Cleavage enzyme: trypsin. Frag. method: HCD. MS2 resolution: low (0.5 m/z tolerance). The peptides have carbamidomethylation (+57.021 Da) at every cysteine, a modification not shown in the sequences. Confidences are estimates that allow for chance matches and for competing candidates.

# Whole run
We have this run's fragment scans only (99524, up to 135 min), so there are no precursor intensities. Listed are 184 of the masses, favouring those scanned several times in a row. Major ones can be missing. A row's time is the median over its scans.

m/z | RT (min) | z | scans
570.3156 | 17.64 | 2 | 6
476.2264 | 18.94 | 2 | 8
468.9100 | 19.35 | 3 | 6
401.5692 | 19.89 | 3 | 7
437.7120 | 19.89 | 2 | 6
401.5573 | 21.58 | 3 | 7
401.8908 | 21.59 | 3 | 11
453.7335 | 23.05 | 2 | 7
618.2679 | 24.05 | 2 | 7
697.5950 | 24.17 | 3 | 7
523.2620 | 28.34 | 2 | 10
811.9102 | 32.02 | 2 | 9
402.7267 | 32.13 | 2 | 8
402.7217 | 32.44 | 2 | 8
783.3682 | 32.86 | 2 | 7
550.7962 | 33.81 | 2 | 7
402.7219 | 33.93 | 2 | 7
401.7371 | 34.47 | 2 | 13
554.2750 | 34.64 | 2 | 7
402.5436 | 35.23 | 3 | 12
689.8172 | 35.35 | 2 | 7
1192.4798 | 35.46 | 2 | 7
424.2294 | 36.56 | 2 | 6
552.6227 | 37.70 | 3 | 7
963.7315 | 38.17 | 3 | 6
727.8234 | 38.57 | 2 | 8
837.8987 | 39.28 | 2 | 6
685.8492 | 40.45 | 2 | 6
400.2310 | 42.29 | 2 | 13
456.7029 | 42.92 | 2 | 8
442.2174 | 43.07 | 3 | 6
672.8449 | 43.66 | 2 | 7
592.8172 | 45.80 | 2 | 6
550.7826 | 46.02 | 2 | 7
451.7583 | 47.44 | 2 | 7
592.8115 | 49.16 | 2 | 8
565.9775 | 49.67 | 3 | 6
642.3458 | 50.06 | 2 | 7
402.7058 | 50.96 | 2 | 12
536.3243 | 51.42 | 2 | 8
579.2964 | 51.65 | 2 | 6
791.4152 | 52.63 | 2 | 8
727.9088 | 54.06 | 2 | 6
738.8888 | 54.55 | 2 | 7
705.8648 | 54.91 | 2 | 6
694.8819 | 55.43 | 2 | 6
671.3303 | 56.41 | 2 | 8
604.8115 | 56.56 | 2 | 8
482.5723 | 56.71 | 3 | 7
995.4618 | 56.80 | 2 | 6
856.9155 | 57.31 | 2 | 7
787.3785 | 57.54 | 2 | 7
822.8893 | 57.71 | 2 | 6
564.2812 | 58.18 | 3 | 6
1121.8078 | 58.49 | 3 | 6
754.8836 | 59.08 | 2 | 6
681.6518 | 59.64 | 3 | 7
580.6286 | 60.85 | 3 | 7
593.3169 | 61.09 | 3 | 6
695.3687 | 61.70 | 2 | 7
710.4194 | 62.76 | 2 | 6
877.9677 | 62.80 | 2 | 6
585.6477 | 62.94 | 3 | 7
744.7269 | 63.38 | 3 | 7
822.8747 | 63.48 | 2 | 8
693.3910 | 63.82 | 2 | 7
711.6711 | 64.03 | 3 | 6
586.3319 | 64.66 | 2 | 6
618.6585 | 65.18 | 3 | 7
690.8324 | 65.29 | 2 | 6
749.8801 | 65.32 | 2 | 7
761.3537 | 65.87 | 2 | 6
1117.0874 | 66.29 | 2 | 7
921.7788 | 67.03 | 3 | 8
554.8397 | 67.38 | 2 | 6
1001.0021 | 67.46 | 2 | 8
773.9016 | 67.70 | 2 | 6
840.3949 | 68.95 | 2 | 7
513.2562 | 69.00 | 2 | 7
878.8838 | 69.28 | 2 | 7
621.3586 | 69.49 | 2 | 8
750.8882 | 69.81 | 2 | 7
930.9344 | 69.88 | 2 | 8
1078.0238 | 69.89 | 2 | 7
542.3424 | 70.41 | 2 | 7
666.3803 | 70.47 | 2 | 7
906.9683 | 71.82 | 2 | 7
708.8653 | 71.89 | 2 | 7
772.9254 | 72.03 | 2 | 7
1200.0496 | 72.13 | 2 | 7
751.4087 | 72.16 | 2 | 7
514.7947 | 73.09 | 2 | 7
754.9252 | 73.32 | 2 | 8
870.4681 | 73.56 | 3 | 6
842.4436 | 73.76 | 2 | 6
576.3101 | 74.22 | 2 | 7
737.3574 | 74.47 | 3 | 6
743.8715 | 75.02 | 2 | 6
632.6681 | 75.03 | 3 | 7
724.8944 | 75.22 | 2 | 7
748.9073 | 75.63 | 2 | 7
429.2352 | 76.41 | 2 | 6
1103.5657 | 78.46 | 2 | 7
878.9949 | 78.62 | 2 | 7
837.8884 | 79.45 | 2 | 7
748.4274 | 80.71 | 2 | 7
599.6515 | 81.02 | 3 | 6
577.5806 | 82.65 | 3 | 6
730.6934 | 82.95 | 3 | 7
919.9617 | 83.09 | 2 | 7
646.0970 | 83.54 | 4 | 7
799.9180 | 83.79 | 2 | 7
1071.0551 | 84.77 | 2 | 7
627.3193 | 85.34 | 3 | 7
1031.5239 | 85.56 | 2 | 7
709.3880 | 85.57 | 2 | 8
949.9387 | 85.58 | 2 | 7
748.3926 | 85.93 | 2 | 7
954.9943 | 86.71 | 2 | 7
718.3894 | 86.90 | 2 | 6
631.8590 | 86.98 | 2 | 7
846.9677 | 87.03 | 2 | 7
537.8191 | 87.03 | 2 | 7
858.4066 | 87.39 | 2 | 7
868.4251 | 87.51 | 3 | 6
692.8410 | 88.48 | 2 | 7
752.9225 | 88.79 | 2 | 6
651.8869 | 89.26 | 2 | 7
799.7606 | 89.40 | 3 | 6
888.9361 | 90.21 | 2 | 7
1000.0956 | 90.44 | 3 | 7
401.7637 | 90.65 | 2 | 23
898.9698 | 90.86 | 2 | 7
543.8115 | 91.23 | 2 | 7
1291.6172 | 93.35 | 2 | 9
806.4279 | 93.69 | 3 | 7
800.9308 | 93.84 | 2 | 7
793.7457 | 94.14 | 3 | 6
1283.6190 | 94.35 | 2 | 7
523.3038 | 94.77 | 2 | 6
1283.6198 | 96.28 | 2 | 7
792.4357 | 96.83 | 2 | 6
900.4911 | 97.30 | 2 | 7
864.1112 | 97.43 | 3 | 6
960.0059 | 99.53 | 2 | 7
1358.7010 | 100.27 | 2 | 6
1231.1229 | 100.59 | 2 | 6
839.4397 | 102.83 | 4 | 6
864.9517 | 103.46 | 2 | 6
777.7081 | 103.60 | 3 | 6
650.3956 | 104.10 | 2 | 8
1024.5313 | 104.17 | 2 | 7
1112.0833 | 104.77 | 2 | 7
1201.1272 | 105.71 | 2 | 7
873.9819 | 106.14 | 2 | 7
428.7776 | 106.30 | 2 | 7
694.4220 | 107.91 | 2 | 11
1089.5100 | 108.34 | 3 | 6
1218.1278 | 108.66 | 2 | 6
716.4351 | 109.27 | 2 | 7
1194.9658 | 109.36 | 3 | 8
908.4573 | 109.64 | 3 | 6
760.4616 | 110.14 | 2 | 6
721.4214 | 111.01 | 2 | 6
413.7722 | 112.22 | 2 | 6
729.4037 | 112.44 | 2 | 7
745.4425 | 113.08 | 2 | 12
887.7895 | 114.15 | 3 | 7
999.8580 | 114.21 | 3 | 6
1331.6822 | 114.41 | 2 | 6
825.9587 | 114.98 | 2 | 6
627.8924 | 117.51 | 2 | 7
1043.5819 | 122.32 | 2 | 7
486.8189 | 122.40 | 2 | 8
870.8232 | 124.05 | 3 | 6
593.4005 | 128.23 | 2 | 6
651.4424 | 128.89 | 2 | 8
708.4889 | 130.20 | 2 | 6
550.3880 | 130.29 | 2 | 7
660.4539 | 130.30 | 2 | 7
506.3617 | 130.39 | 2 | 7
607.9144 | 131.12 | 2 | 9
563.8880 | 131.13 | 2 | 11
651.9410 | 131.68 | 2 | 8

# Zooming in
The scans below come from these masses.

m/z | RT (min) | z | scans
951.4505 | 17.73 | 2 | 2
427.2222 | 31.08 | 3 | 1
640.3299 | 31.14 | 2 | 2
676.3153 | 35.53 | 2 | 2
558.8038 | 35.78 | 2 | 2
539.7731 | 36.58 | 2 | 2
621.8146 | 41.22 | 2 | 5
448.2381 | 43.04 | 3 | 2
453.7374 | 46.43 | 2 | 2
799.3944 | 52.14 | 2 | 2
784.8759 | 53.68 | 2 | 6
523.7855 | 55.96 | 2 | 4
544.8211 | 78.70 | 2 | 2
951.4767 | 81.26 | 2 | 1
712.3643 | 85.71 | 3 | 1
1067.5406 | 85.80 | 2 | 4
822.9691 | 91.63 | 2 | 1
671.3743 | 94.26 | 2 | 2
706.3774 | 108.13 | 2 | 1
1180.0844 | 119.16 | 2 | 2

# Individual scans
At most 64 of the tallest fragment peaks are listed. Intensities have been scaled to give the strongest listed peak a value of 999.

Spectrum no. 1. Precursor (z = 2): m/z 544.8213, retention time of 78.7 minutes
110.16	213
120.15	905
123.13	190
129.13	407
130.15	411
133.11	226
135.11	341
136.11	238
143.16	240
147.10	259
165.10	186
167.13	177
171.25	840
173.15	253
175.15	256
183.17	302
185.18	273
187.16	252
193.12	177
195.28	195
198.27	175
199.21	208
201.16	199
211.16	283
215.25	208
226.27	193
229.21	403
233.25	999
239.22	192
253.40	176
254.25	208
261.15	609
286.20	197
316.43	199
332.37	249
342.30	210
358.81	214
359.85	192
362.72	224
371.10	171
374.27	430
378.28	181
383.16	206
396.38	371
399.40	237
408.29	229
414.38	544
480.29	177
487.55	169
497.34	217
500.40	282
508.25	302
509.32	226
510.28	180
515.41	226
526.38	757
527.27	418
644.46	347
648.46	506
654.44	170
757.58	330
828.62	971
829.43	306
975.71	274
Hits:
#1 LFALETPGLK	99%
Peak identities: {"immonium F": 120.15, "y1-H2O": 129.13, "y1": 147.10, "a2": 233.25, "b2": 261.15, "b3": 332.37, "y4-H2O": 396.38, "y4": 414.38, "y5": 515.41, "y6": 644.46, "y7": 757.58, "y8": 828.62, "y8 M+1": 829.43, "y9": 975.71}

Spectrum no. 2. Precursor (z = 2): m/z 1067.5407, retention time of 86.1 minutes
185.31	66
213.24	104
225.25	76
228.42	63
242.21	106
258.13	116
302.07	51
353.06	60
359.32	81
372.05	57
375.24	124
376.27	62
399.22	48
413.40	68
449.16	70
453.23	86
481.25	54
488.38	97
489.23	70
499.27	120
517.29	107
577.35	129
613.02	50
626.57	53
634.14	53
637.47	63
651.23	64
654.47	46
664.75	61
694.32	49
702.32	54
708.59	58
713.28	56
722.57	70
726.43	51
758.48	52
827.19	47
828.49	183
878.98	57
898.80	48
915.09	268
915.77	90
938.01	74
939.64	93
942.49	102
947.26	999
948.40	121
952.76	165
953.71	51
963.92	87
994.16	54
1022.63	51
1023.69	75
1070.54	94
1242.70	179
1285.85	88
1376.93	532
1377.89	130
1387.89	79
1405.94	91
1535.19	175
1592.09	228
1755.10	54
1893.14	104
Hits:
#1 IQPGM[+15.9949]GGTPDVIETAYLVEK	98%
Peak identities: {"b2-NH3": 225.25, "b2": 242.21, "y3": 375.24, "y4": 488.38, "y6": 722.57, "b8": 758.48, "y17²⁺": 898.80, "y18²⁺": 947.26, "y8": 952.76, "y12": 1376.93, "y12 M+1": 1377.89, "y14": 1535.19, "y15": 1592.09, "y18": 1893.14}

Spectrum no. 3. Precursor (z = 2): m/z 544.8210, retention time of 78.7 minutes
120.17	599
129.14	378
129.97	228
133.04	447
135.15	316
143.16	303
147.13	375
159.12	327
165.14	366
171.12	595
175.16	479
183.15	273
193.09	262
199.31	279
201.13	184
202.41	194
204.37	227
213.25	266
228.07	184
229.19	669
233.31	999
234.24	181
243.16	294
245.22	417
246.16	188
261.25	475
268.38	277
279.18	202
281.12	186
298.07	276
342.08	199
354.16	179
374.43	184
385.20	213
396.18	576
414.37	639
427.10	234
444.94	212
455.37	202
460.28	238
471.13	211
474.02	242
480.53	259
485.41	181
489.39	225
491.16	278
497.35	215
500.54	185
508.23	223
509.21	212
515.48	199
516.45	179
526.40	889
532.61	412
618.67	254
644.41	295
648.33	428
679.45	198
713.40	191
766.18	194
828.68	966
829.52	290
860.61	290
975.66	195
The same precursor as scan 1 and at about the same time. Recurring here: scan 1's b2, y1, y4, y5, y6, y8 and y9.
Hits:
#1 LFALETPGLK	99%
Peak identities: {"immonium F": 120.17, "y1-H2O": 129.14, "y1": 147.13, "a2": 233.31, "b2-H2O or y2-NH3": 243.16, "b2": 261.25, "y4": 414.37, "y5-H2O": 497.35, "y5": 515.48, "y6": 644.41, "y8": 828.68, "y9": 975.66}

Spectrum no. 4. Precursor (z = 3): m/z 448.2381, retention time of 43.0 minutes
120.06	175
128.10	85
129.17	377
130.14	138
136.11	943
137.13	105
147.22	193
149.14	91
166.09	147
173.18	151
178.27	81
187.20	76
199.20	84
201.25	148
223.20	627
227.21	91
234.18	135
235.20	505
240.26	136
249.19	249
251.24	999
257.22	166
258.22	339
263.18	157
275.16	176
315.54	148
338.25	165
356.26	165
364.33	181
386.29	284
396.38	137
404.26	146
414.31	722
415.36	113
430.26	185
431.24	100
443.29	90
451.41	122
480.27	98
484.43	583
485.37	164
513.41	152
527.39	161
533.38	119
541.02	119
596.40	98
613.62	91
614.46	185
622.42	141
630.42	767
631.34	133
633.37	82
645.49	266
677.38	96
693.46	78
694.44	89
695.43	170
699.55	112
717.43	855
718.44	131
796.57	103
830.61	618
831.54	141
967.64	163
Hits:
#1 VYLHISPEEQK	99%
Peak identities: {"y1-H2O": 129.17, "immonium Y": 136.11, "y1": 147.22, "a2": 235.20, "y2-H2O or b4²⁺": 257.22, "y2-NH3": 258.22, "b2": 263.18, "y2": 275.16, "y3-H2O": 386.29, "y3": 404.26, "y8²⁺": 484.43, "b4": 513.41, "y4": 533.38, "y9²⁺": 541.02, "y10²⁺": 622.42, "y5": 630.42, "y5 M+1": 631.34, "b6-H2O": 695.43, "y6": 717.43, "y6 M+1": 718.44, "y7": 830.61, "y7 M+1": 831.54, "y8": 967.64}

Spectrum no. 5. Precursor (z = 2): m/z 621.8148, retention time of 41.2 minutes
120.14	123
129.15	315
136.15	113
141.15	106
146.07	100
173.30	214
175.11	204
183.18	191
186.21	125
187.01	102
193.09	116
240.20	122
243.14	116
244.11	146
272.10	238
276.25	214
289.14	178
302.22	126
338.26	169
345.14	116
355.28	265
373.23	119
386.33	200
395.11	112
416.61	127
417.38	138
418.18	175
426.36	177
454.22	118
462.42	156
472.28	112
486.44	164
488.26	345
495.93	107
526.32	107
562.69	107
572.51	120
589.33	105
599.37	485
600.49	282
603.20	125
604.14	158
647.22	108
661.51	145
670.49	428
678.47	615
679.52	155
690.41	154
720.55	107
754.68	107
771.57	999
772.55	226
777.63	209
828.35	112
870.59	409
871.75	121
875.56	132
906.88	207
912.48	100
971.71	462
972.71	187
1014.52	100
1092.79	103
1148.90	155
Hits:
#1 GDVTVTAHWTR	99%
Peak identities: {"b2": 173.30, "y1": 175.11, "a3": 244.11, "b3": 272.10, "y2": 276.25, "b4-H2O": 355.28, "b4": 373.23, "y6²⁺": 386.33, "y3": 462.42, "b5": 472.28, "y8²⁺": 486.44, "y4": 599.37, "y5": 670.49, "y6": 771.57, "y6 M+1": 772.55, "y7": 870.59, "y7 M+1": 871.75, "y8": 971.71, "y8 M+1": 972.71}

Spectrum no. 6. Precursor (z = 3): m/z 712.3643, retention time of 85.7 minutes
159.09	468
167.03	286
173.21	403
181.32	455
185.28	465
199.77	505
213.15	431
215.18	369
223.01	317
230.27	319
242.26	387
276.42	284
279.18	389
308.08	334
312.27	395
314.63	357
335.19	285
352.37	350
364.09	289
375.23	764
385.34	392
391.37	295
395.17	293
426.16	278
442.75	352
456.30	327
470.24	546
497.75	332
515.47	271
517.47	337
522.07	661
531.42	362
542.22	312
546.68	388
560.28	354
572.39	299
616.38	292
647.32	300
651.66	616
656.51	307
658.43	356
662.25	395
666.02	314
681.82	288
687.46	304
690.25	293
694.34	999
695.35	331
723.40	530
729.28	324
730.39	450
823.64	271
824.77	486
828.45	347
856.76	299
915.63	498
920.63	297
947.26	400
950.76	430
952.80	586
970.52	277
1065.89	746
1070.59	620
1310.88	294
Hits:
#1 IQPGM[+15.9949]GGTPDVIETAYLVEK as its M+1 isotope	80%
#2 other	20%
Peak identities: {"b2": 242.26, "y2": 276.42, "y3": 375.23, "a5": 515.47, "a6": 572.39, "y5": 651.66, "b13²⁺": 656.51, "y7": 823.64, "y18²⁺": 947.26, "y8": 952.80, "b10": 970.52, "y9": 1065.89}

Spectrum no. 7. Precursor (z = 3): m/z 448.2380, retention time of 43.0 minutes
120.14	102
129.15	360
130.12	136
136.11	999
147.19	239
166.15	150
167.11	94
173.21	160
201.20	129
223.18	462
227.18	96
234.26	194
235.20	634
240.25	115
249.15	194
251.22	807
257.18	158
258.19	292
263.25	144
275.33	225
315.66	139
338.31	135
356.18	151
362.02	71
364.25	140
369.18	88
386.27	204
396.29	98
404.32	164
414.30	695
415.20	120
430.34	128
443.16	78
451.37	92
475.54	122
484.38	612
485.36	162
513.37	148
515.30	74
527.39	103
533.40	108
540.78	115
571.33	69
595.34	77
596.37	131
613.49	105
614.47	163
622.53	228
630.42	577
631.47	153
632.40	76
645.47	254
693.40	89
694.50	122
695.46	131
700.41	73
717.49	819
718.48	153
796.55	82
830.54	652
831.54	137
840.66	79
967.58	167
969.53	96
Same precursor as scan 4 and at about the same time. The peaks in common include scan 4's y4, y5, y6, y7, y8, y8²⁺, y9²⁺ and y10²⁺.
Hits:
#1 VYLHISPEEQK	99%
Peak identities: {"y1-H2O": 129.15, "immonium Y": 136.11, "y1": 147.19, "a2": 235.20, "b4²⁺ or y2-H2O": 257.18, "y2-NH3": 258.19, "b2": 263.25, "y2": 275.33, "y5²⁺": 315.66, "y3-H2O": 386.27, "y3": 404.32, "y8²⁺": 484.38, "b4": 513.37, "y4-H2O": 515.30, "y4": 533.40, "y9²⁺": 540.78, "y10²⁺": 622.53, "y5": 630.42, "y5 M+1": 631.47, "b6-H2O": 695.46, "y6-NH3": 700.41, "y6": 717.49, "y6 M+1": 718.48, "y7": 830.54, "y7 M+1": 831.54, "y8": 967.58}

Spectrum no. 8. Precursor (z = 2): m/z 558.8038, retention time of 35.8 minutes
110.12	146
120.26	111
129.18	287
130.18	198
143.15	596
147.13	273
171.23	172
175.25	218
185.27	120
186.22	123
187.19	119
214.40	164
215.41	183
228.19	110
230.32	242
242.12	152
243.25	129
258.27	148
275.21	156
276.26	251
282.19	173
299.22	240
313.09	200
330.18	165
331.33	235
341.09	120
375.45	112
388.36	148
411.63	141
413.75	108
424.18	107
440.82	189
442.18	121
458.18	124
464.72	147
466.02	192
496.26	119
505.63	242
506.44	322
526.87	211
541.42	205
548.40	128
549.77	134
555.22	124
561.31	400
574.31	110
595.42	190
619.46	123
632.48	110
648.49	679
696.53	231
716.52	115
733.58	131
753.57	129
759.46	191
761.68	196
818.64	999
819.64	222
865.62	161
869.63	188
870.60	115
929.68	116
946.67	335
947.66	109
Hits:
#1 AVQGISGEVTR	99%
Peak identities: {"a2": 143.15, "b2": 171.23, "y1": 175.25, "y2-H2O": 258.27, "y2": 276.26, "b3-NH3": 282.19, "b3": 299.22, "y3": 375.45, "y5": 561.31, "b7-H2O": 595.42, "y6": 648.49, "y7": 761.68, "y8": 818.64, "y8 M+1": 819.64, "y9": 946.67, "y9 M+1": 947.66}

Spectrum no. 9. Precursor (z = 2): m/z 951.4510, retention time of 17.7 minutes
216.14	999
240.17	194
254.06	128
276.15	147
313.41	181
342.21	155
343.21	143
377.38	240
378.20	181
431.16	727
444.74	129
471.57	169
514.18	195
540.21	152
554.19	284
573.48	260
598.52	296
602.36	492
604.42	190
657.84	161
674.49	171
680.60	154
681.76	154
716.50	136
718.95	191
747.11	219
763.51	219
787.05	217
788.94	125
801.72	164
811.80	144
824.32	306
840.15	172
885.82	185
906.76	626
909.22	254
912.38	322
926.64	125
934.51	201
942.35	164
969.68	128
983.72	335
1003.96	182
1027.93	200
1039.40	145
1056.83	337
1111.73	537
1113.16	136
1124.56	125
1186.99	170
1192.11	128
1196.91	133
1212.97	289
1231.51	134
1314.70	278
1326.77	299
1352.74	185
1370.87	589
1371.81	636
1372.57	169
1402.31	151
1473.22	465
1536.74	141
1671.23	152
Hits:
#1 TNNTTGTTQTTTTTTTEK	99%
Peak identities: {"b2": 216.14, "y2": 276.15, "b3-NH3": 313.41, "y3": 377.38, "b4": 431.16, "b5-H2O": 514.18, "y6": 680.60, "a8 or y7-H2O": 763.51, "y15²⁺": 787.05, "y9": 983.72, "y10": 1111.73, "y11": 1212.97, "y13-H2O": 1352.74, "y13": 1370.87, "y13 M+1": 1371.81}

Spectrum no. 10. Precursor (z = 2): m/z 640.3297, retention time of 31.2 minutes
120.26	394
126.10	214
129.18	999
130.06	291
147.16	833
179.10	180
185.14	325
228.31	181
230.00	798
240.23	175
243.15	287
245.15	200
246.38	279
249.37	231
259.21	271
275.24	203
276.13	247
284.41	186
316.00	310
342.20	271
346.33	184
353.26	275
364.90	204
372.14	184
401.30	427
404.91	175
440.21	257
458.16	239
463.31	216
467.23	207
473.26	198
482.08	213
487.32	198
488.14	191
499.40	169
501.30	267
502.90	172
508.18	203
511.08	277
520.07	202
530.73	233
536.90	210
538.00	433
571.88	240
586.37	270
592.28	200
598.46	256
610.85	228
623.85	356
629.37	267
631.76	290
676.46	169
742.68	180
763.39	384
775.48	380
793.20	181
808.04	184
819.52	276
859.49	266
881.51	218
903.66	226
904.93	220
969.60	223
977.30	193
Hits:
#1 DNFKEELEKK	99%
Peak identities: {"immonium F": 120.26, "y1-H2O": 129.18, "y1": 147.16, "b2": 230.00, "y2": 275.24, "b4-H2O": 487.32, "y4-H2O": 499.40, "y5-NH3": 629.37, "b6": 763.39, "y6": 775.48, "b7-NH3": 859.49, "y7": 903.66}

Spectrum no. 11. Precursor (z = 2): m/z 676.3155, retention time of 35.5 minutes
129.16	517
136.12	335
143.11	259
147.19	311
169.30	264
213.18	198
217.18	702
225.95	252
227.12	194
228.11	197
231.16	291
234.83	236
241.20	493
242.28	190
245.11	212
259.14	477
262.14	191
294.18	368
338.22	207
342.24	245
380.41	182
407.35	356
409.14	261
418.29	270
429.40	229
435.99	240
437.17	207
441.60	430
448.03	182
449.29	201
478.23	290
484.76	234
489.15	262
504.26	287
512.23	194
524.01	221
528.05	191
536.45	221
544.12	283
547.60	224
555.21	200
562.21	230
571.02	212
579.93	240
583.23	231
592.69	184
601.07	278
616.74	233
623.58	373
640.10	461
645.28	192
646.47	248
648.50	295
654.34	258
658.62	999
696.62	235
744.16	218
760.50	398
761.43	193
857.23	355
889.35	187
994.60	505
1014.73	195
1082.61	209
Hits:
#1 EEVSM[+15.9949]NPAALM[+15.9949]K	99%
Peak identities: {"y1-H2O": 129.16, "y1": 147.19, "a2": 231.16, "b2-H2O": 241.20, "b2": 259.14, "y2": 294.18, "y3": 407.35, "y4": 478.23, "y10²⁺": 547.60, "y6": 646.47, "y7": 760.50, "y7 M+1": 761.43, "y9": 994.60}

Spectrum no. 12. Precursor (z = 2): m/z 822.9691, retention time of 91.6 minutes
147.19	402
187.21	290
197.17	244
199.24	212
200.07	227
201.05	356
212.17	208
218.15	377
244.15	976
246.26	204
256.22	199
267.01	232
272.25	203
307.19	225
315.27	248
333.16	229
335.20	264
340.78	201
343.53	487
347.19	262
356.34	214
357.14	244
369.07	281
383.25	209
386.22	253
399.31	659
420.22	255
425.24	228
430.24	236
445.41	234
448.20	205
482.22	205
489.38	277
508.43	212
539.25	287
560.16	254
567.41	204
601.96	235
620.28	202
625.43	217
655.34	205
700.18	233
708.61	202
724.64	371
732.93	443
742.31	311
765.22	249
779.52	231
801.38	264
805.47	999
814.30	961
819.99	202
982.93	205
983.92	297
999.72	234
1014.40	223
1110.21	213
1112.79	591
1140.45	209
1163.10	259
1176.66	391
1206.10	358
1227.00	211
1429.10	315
Hits:
#1 ELRPFVEQLITTAK	99%
Peak identities: {"y1": 147.19, "y2": 218.15, "b3": 399.31, "y4": 420.22, "b5-H2O": 625.43, "b6": 742.31, "p-H2O²⁺": 814.30, "b9": 1112.79}

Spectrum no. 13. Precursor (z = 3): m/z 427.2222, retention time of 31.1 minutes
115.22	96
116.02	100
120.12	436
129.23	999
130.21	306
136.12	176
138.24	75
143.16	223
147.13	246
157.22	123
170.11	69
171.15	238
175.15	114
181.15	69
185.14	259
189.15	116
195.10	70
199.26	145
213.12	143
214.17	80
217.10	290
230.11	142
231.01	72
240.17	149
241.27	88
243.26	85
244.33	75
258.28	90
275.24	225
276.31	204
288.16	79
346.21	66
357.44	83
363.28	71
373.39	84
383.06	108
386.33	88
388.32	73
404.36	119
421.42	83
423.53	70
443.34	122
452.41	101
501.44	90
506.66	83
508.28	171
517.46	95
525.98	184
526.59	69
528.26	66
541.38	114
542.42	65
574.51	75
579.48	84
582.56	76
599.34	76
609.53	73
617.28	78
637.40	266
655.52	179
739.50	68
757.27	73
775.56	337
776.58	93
The same neutral mass as scan 10, in a different charge state and at about the same time. Shared peaks include scan 10's b2, y1, y2 and y6.
Hits:
#1 DNFKEELEKK	99%
Peak identities: {"immonium F": 120.12, "y1-H2O": 129.23, "y2²⁺": 138.24, "y1": 147.13, "b2-NH3": 213.12, "b2": 230.11, "y2": 275.24, "b6-H2O²⁺": 373.39, "y6²⁺": 388.32, "y3": 404.36, "p-H2O³⁺": 421.42, "y7²⁺": 452.41, "y4": 517.46, "y8²⁺": 525.98, "b5-NH3": 617.28, "y6": 775.56, "y6 M+1": 776.58}

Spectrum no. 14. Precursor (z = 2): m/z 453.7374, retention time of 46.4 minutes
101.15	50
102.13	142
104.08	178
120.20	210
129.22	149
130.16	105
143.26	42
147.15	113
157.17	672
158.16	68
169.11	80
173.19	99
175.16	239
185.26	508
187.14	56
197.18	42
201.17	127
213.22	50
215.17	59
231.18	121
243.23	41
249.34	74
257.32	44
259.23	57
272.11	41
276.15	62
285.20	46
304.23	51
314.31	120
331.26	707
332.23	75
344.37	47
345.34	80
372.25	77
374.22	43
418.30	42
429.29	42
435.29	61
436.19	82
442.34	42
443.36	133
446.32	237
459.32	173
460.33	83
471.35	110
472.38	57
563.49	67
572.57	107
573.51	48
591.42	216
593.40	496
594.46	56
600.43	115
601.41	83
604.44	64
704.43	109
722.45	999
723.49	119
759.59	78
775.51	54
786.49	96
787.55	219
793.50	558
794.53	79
Hits:
#1 LAEFDGVR	99%
Peak identities: {"immonium F": 120.20, "a2 or y1-H2O": 157.17, "y1": 175.16, "b2": 185.26, "y2-NH3": 257.32, "b3": 314.31, "y3": 331.26, "y4-NH3": 429.29, "b4-H2O": 443.36, "y4": 446.32, "y5": 593.40, "y5 M+1": 594.46, "y6-H2O or a7": 704.43, "y6": 722.45, "y6 M+1": 723.49, "y7-H2O": 775.51, "y7": 793.50, "y7 M+1": 794.53}

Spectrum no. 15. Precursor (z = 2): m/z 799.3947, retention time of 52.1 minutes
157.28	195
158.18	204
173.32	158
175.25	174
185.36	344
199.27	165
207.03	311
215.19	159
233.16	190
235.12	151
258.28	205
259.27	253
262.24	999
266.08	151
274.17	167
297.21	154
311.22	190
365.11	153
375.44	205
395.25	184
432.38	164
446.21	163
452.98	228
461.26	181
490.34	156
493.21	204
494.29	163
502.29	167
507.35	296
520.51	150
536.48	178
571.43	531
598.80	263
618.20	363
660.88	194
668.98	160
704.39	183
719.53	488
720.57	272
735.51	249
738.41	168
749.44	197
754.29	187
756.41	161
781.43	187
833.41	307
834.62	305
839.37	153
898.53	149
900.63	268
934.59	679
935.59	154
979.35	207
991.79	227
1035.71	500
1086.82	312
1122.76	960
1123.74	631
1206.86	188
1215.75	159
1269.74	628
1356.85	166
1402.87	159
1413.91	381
Hits:
#1 LAGSFSTTNTQLDSR	99%
Peak identities: {"a2 or y1-H2O": 157.28, "y1-NH3": 158.18, "y1": 175.25, "b2": 185.36, "y2": 262.24, "b4-H2O": 311.22, "y4": 490.34, "y5": 618.20, "y6": 719.53, "y6 M+1": 720.57, "y7": 833.41, "y8": 934.59, "y8 M+1": 935.59, "y9": 1035.71, "y10": 1122.76, "y10 M+1": 1123.74, "y11": 1269.74, "y12": 1356.85, "y13": 1413.91}

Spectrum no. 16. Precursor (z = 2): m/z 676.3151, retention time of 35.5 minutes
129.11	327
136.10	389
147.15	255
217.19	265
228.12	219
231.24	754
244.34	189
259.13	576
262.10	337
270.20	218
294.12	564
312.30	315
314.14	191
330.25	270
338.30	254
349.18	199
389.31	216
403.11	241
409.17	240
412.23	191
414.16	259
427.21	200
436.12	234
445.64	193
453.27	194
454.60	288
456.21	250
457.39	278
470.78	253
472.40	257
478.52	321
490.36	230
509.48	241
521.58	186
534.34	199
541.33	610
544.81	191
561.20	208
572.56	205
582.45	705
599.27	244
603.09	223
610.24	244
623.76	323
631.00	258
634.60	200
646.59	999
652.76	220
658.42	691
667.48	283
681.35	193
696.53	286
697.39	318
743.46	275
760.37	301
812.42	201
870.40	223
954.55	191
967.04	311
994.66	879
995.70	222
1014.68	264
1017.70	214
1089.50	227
The same precursor as scan 11 and at about the same time. The peaks in common include scan 11's b2, y1, y2, y4, y6, y7 and y9.
Hits:
#1 EEVSM[+15.9949]NPAALM[+15.9949]K	99%
Peak identities: {"y1-H2O": 129.11, "y1": 147.15, "a2": 231.24, "b2": 259.13, "y2": 294.12, "a3": 330.25, "y3-H2O": 389.31, "b4-H2O": 427.21, "y8²⁺": 454.60, "y4": 478.52, "y6": 646.59, "p-H2O²⁺": 667.48, "y7-NH3": 743.46, "y7": 760.37, "y9": 994.66, "y9 M+1": 995.70}

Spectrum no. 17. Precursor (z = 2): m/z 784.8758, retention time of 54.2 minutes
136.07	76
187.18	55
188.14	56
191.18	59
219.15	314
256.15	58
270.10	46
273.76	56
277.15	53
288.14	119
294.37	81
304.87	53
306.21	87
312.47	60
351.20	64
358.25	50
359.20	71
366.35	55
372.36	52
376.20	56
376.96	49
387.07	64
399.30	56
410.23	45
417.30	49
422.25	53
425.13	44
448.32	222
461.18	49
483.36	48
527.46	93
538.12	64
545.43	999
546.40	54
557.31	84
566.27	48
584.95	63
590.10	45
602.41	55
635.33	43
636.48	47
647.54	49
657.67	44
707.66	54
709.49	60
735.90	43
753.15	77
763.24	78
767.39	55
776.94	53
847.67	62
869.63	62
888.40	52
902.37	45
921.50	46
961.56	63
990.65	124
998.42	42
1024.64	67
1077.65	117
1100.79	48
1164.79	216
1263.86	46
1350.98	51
Hits:
#1 M[+15.9949]ASVSSGM[+15.9949]QLPPGFK	99%
Peak identities: {"a2": 191.18, "b2": 219.15, "b3-H2O": 288.14, "y2": 294.37, "b3": 306.21, "y3": 351.20, "y4": 448.32, "y5-H2O": 527.46, "y5": 545.43, "y5 M+1": 546.40, "b7": 636.48, "y9": 990.65, "b10": 1024.64, "y10": 1077.65, "y11": 1164.79, "y12": 1263.86}

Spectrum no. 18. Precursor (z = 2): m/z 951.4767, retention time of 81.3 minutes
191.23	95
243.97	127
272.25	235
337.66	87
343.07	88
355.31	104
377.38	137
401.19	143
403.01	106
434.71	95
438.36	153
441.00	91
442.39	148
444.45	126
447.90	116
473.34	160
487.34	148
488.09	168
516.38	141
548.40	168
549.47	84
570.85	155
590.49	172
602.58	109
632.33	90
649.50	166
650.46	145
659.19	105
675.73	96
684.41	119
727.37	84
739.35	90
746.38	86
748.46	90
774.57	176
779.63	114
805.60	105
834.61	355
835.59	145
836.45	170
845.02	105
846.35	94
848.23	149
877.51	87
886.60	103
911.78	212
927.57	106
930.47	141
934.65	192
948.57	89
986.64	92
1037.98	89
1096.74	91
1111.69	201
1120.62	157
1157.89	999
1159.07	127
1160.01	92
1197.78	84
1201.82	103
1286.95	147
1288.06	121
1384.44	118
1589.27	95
Hits: unidentified

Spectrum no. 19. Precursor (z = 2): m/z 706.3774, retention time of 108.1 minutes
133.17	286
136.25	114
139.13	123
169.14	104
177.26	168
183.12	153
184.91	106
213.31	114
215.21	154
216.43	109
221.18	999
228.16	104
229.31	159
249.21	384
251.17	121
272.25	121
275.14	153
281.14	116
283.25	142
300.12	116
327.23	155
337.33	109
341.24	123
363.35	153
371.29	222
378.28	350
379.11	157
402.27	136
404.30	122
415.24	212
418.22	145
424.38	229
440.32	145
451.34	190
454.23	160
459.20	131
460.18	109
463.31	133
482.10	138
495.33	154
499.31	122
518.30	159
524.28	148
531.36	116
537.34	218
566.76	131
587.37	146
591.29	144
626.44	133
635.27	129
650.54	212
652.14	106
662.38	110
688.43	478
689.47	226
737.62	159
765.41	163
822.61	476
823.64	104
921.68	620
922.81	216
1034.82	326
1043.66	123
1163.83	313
Hits:
#1 TFEIVGDLLGGYK	99%
Peak identities: {"immonium Y": 136.25, "a2": 221.18, "b2": 249.21, "b3": 378.28, "y4": 424.38, "a4": 463.31, "y5": 537.34, "y6": 650.54, "y7": 765.41, "y8": 822.61, "y8 M+1": 823.64, "y9": 921.68, "y9 M+1": 922.81, "y10": 1034.82, "y11": 1163.83}

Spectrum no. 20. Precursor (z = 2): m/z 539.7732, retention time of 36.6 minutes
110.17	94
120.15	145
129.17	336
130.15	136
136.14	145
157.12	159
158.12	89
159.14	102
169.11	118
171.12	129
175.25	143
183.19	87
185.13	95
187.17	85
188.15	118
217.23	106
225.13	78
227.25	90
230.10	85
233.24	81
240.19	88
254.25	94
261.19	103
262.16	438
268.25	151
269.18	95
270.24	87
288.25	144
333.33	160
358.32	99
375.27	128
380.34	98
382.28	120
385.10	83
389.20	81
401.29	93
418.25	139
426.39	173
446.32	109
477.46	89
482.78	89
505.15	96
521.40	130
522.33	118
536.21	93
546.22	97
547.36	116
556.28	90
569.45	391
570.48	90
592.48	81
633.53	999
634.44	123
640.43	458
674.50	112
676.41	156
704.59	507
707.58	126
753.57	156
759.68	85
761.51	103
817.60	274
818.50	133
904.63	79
Hits:
#1 GGM[+15.9949]IAPM[+15.9949]ITR	99%
Peak identities: {"y1": 175.25, "b3": 262.16, "b4": 375.27, "b5": 446.32, "y5": 633.53, "y5 M+1": 634.44, "y6": 704.59, "y7": 817.60, "y7 M+1": 818.50, "b9": 904.63}

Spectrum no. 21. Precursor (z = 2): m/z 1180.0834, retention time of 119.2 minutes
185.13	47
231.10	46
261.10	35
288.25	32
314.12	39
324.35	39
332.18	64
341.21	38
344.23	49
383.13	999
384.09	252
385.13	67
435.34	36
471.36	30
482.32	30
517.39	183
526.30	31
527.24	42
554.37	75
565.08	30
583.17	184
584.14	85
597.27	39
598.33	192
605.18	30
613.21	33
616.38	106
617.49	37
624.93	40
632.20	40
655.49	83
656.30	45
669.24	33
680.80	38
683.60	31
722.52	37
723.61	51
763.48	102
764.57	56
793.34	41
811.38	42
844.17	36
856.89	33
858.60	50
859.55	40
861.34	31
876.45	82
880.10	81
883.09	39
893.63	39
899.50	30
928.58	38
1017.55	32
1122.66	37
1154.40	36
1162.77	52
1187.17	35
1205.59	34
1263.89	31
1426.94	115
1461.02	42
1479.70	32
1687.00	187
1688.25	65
Hits:
#1 [-17.0265]-QVLFTTPYYDNSALFVGQQGK	99%
Peak identities: {"b3": 324.35, "y3": 332.18, "b4": 471.36, "y5": 517.39, "b5-H2O": 554.37, "y6-H2O": 598.33, "y6": 616.38, "y6 M+1": 617.49, "b6-H2O": 655.49, "y7": 763.48, "y7 M+1": 764.57, "y15²⁺": 844.17, "y8-H2O": 858.60, "y8": 876.45, "y10-NH3": 1017.55, "y13": 1426.94, "y15": 1687.00}

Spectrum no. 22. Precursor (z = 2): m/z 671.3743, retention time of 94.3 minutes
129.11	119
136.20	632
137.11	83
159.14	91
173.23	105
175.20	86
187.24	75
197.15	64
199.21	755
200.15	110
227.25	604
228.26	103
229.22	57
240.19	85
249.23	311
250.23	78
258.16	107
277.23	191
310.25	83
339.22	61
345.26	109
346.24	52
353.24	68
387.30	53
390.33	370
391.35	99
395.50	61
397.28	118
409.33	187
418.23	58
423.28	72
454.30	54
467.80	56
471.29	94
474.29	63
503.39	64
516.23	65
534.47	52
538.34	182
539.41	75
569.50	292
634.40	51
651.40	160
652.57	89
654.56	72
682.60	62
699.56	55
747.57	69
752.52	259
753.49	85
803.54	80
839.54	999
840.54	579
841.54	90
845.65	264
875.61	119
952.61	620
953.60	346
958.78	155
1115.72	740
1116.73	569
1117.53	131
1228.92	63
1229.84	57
Hits:
#1 LLYLSTLEAYR	99%
Peak identities: {"immonium Y": 136.20, "y1": 175.20, "a2": 199.21, "b2": 227.25, "b3": 390.33, "b3 M+1": 391.35, "y3": 409.33, "y8-H2O²⁺": 467.80, "b4": 503.39, "y4": 538.34, "y4 M+1": 539.41, "y5-NH3": 634.40, "y5": 651.40, "y5 M+1": 652.57, "y6": 752.52, "y6 M+1": 753.49, "y7": 839.54, "y7 M+1": 840.54, "y8": 952.61, "y8 M+1": 953.60, "y9": 1115.72, "y9 M+1": 1116.73}

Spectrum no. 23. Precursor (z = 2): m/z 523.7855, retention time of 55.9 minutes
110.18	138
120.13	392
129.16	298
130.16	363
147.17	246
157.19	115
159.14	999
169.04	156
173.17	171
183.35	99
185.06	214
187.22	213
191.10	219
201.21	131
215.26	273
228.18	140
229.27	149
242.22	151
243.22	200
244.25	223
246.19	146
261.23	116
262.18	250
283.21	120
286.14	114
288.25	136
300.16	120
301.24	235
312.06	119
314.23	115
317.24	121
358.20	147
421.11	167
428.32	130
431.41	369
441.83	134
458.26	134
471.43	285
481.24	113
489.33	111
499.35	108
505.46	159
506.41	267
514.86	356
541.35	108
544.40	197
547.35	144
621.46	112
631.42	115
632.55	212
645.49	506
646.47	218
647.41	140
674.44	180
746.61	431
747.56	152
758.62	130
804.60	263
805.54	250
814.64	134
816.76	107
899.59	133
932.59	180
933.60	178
Hits:
#1 GGWTTLNAVK	99%
Peak identities: {"y1-H2O": 129.16, "y1-NH3": 130.16, "y1": 147.17, "immonium W": 159.14, "y2-NH3": 229.27, "y2": 246.19, "b3-H2O": 283.21, "b3": 301.24, "y3": 317.24, "y4": 431.41, "p-H2O²⁺": 514.86, "y5": 544.40, "y6": 645.49, "y6 M+1": 646.47, "y7": 746.61, "y7 M+1": 747.56, "y8": 932.59}

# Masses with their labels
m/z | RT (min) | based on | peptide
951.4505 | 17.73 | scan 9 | TNNTTGTTQTTTTTTTEK
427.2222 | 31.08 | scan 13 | DNFKEELEKK
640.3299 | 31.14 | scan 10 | DNFKEELEKK
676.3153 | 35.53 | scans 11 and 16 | EEVSM[+15.9949]NPAALM[+15.9949]K
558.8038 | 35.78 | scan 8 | AVQGISGEVTR
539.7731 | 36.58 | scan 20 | GGM[+15.9949]IAPM[+15.9949]ITR
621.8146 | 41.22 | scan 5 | GDVTVTAHWTR
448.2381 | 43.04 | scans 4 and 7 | VYLHISPEEQK
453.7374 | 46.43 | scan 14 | LAEFDGVR
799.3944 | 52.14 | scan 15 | LAGSFSTTNTQLDSR
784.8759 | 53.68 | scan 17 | M[+15.9949]ASVSSGM[+15.9949]QLPPGFK
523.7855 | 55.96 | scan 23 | GGWTTLNAVK
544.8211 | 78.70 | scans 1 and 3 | LFALETPGLK
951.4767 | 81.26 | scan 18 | unknown
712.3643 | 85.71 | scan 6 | IQPGM[+15.9949]GGTPDVIETAYLVEK as its M+1 isotope (uncertain)
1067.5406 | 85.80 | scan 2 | IQPGM[+15.9949]GGTPDVIETAYLVEK
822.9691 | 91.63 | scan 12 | ELRPFVEQLITTAK
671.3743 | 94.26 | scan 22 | LLYLSTLEAYR
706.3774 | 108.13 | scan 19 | TFEIVGDLLGGYK
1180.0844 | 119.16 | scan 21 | [-17.0265]-QVLFTTPYYDNSALFVGQQGK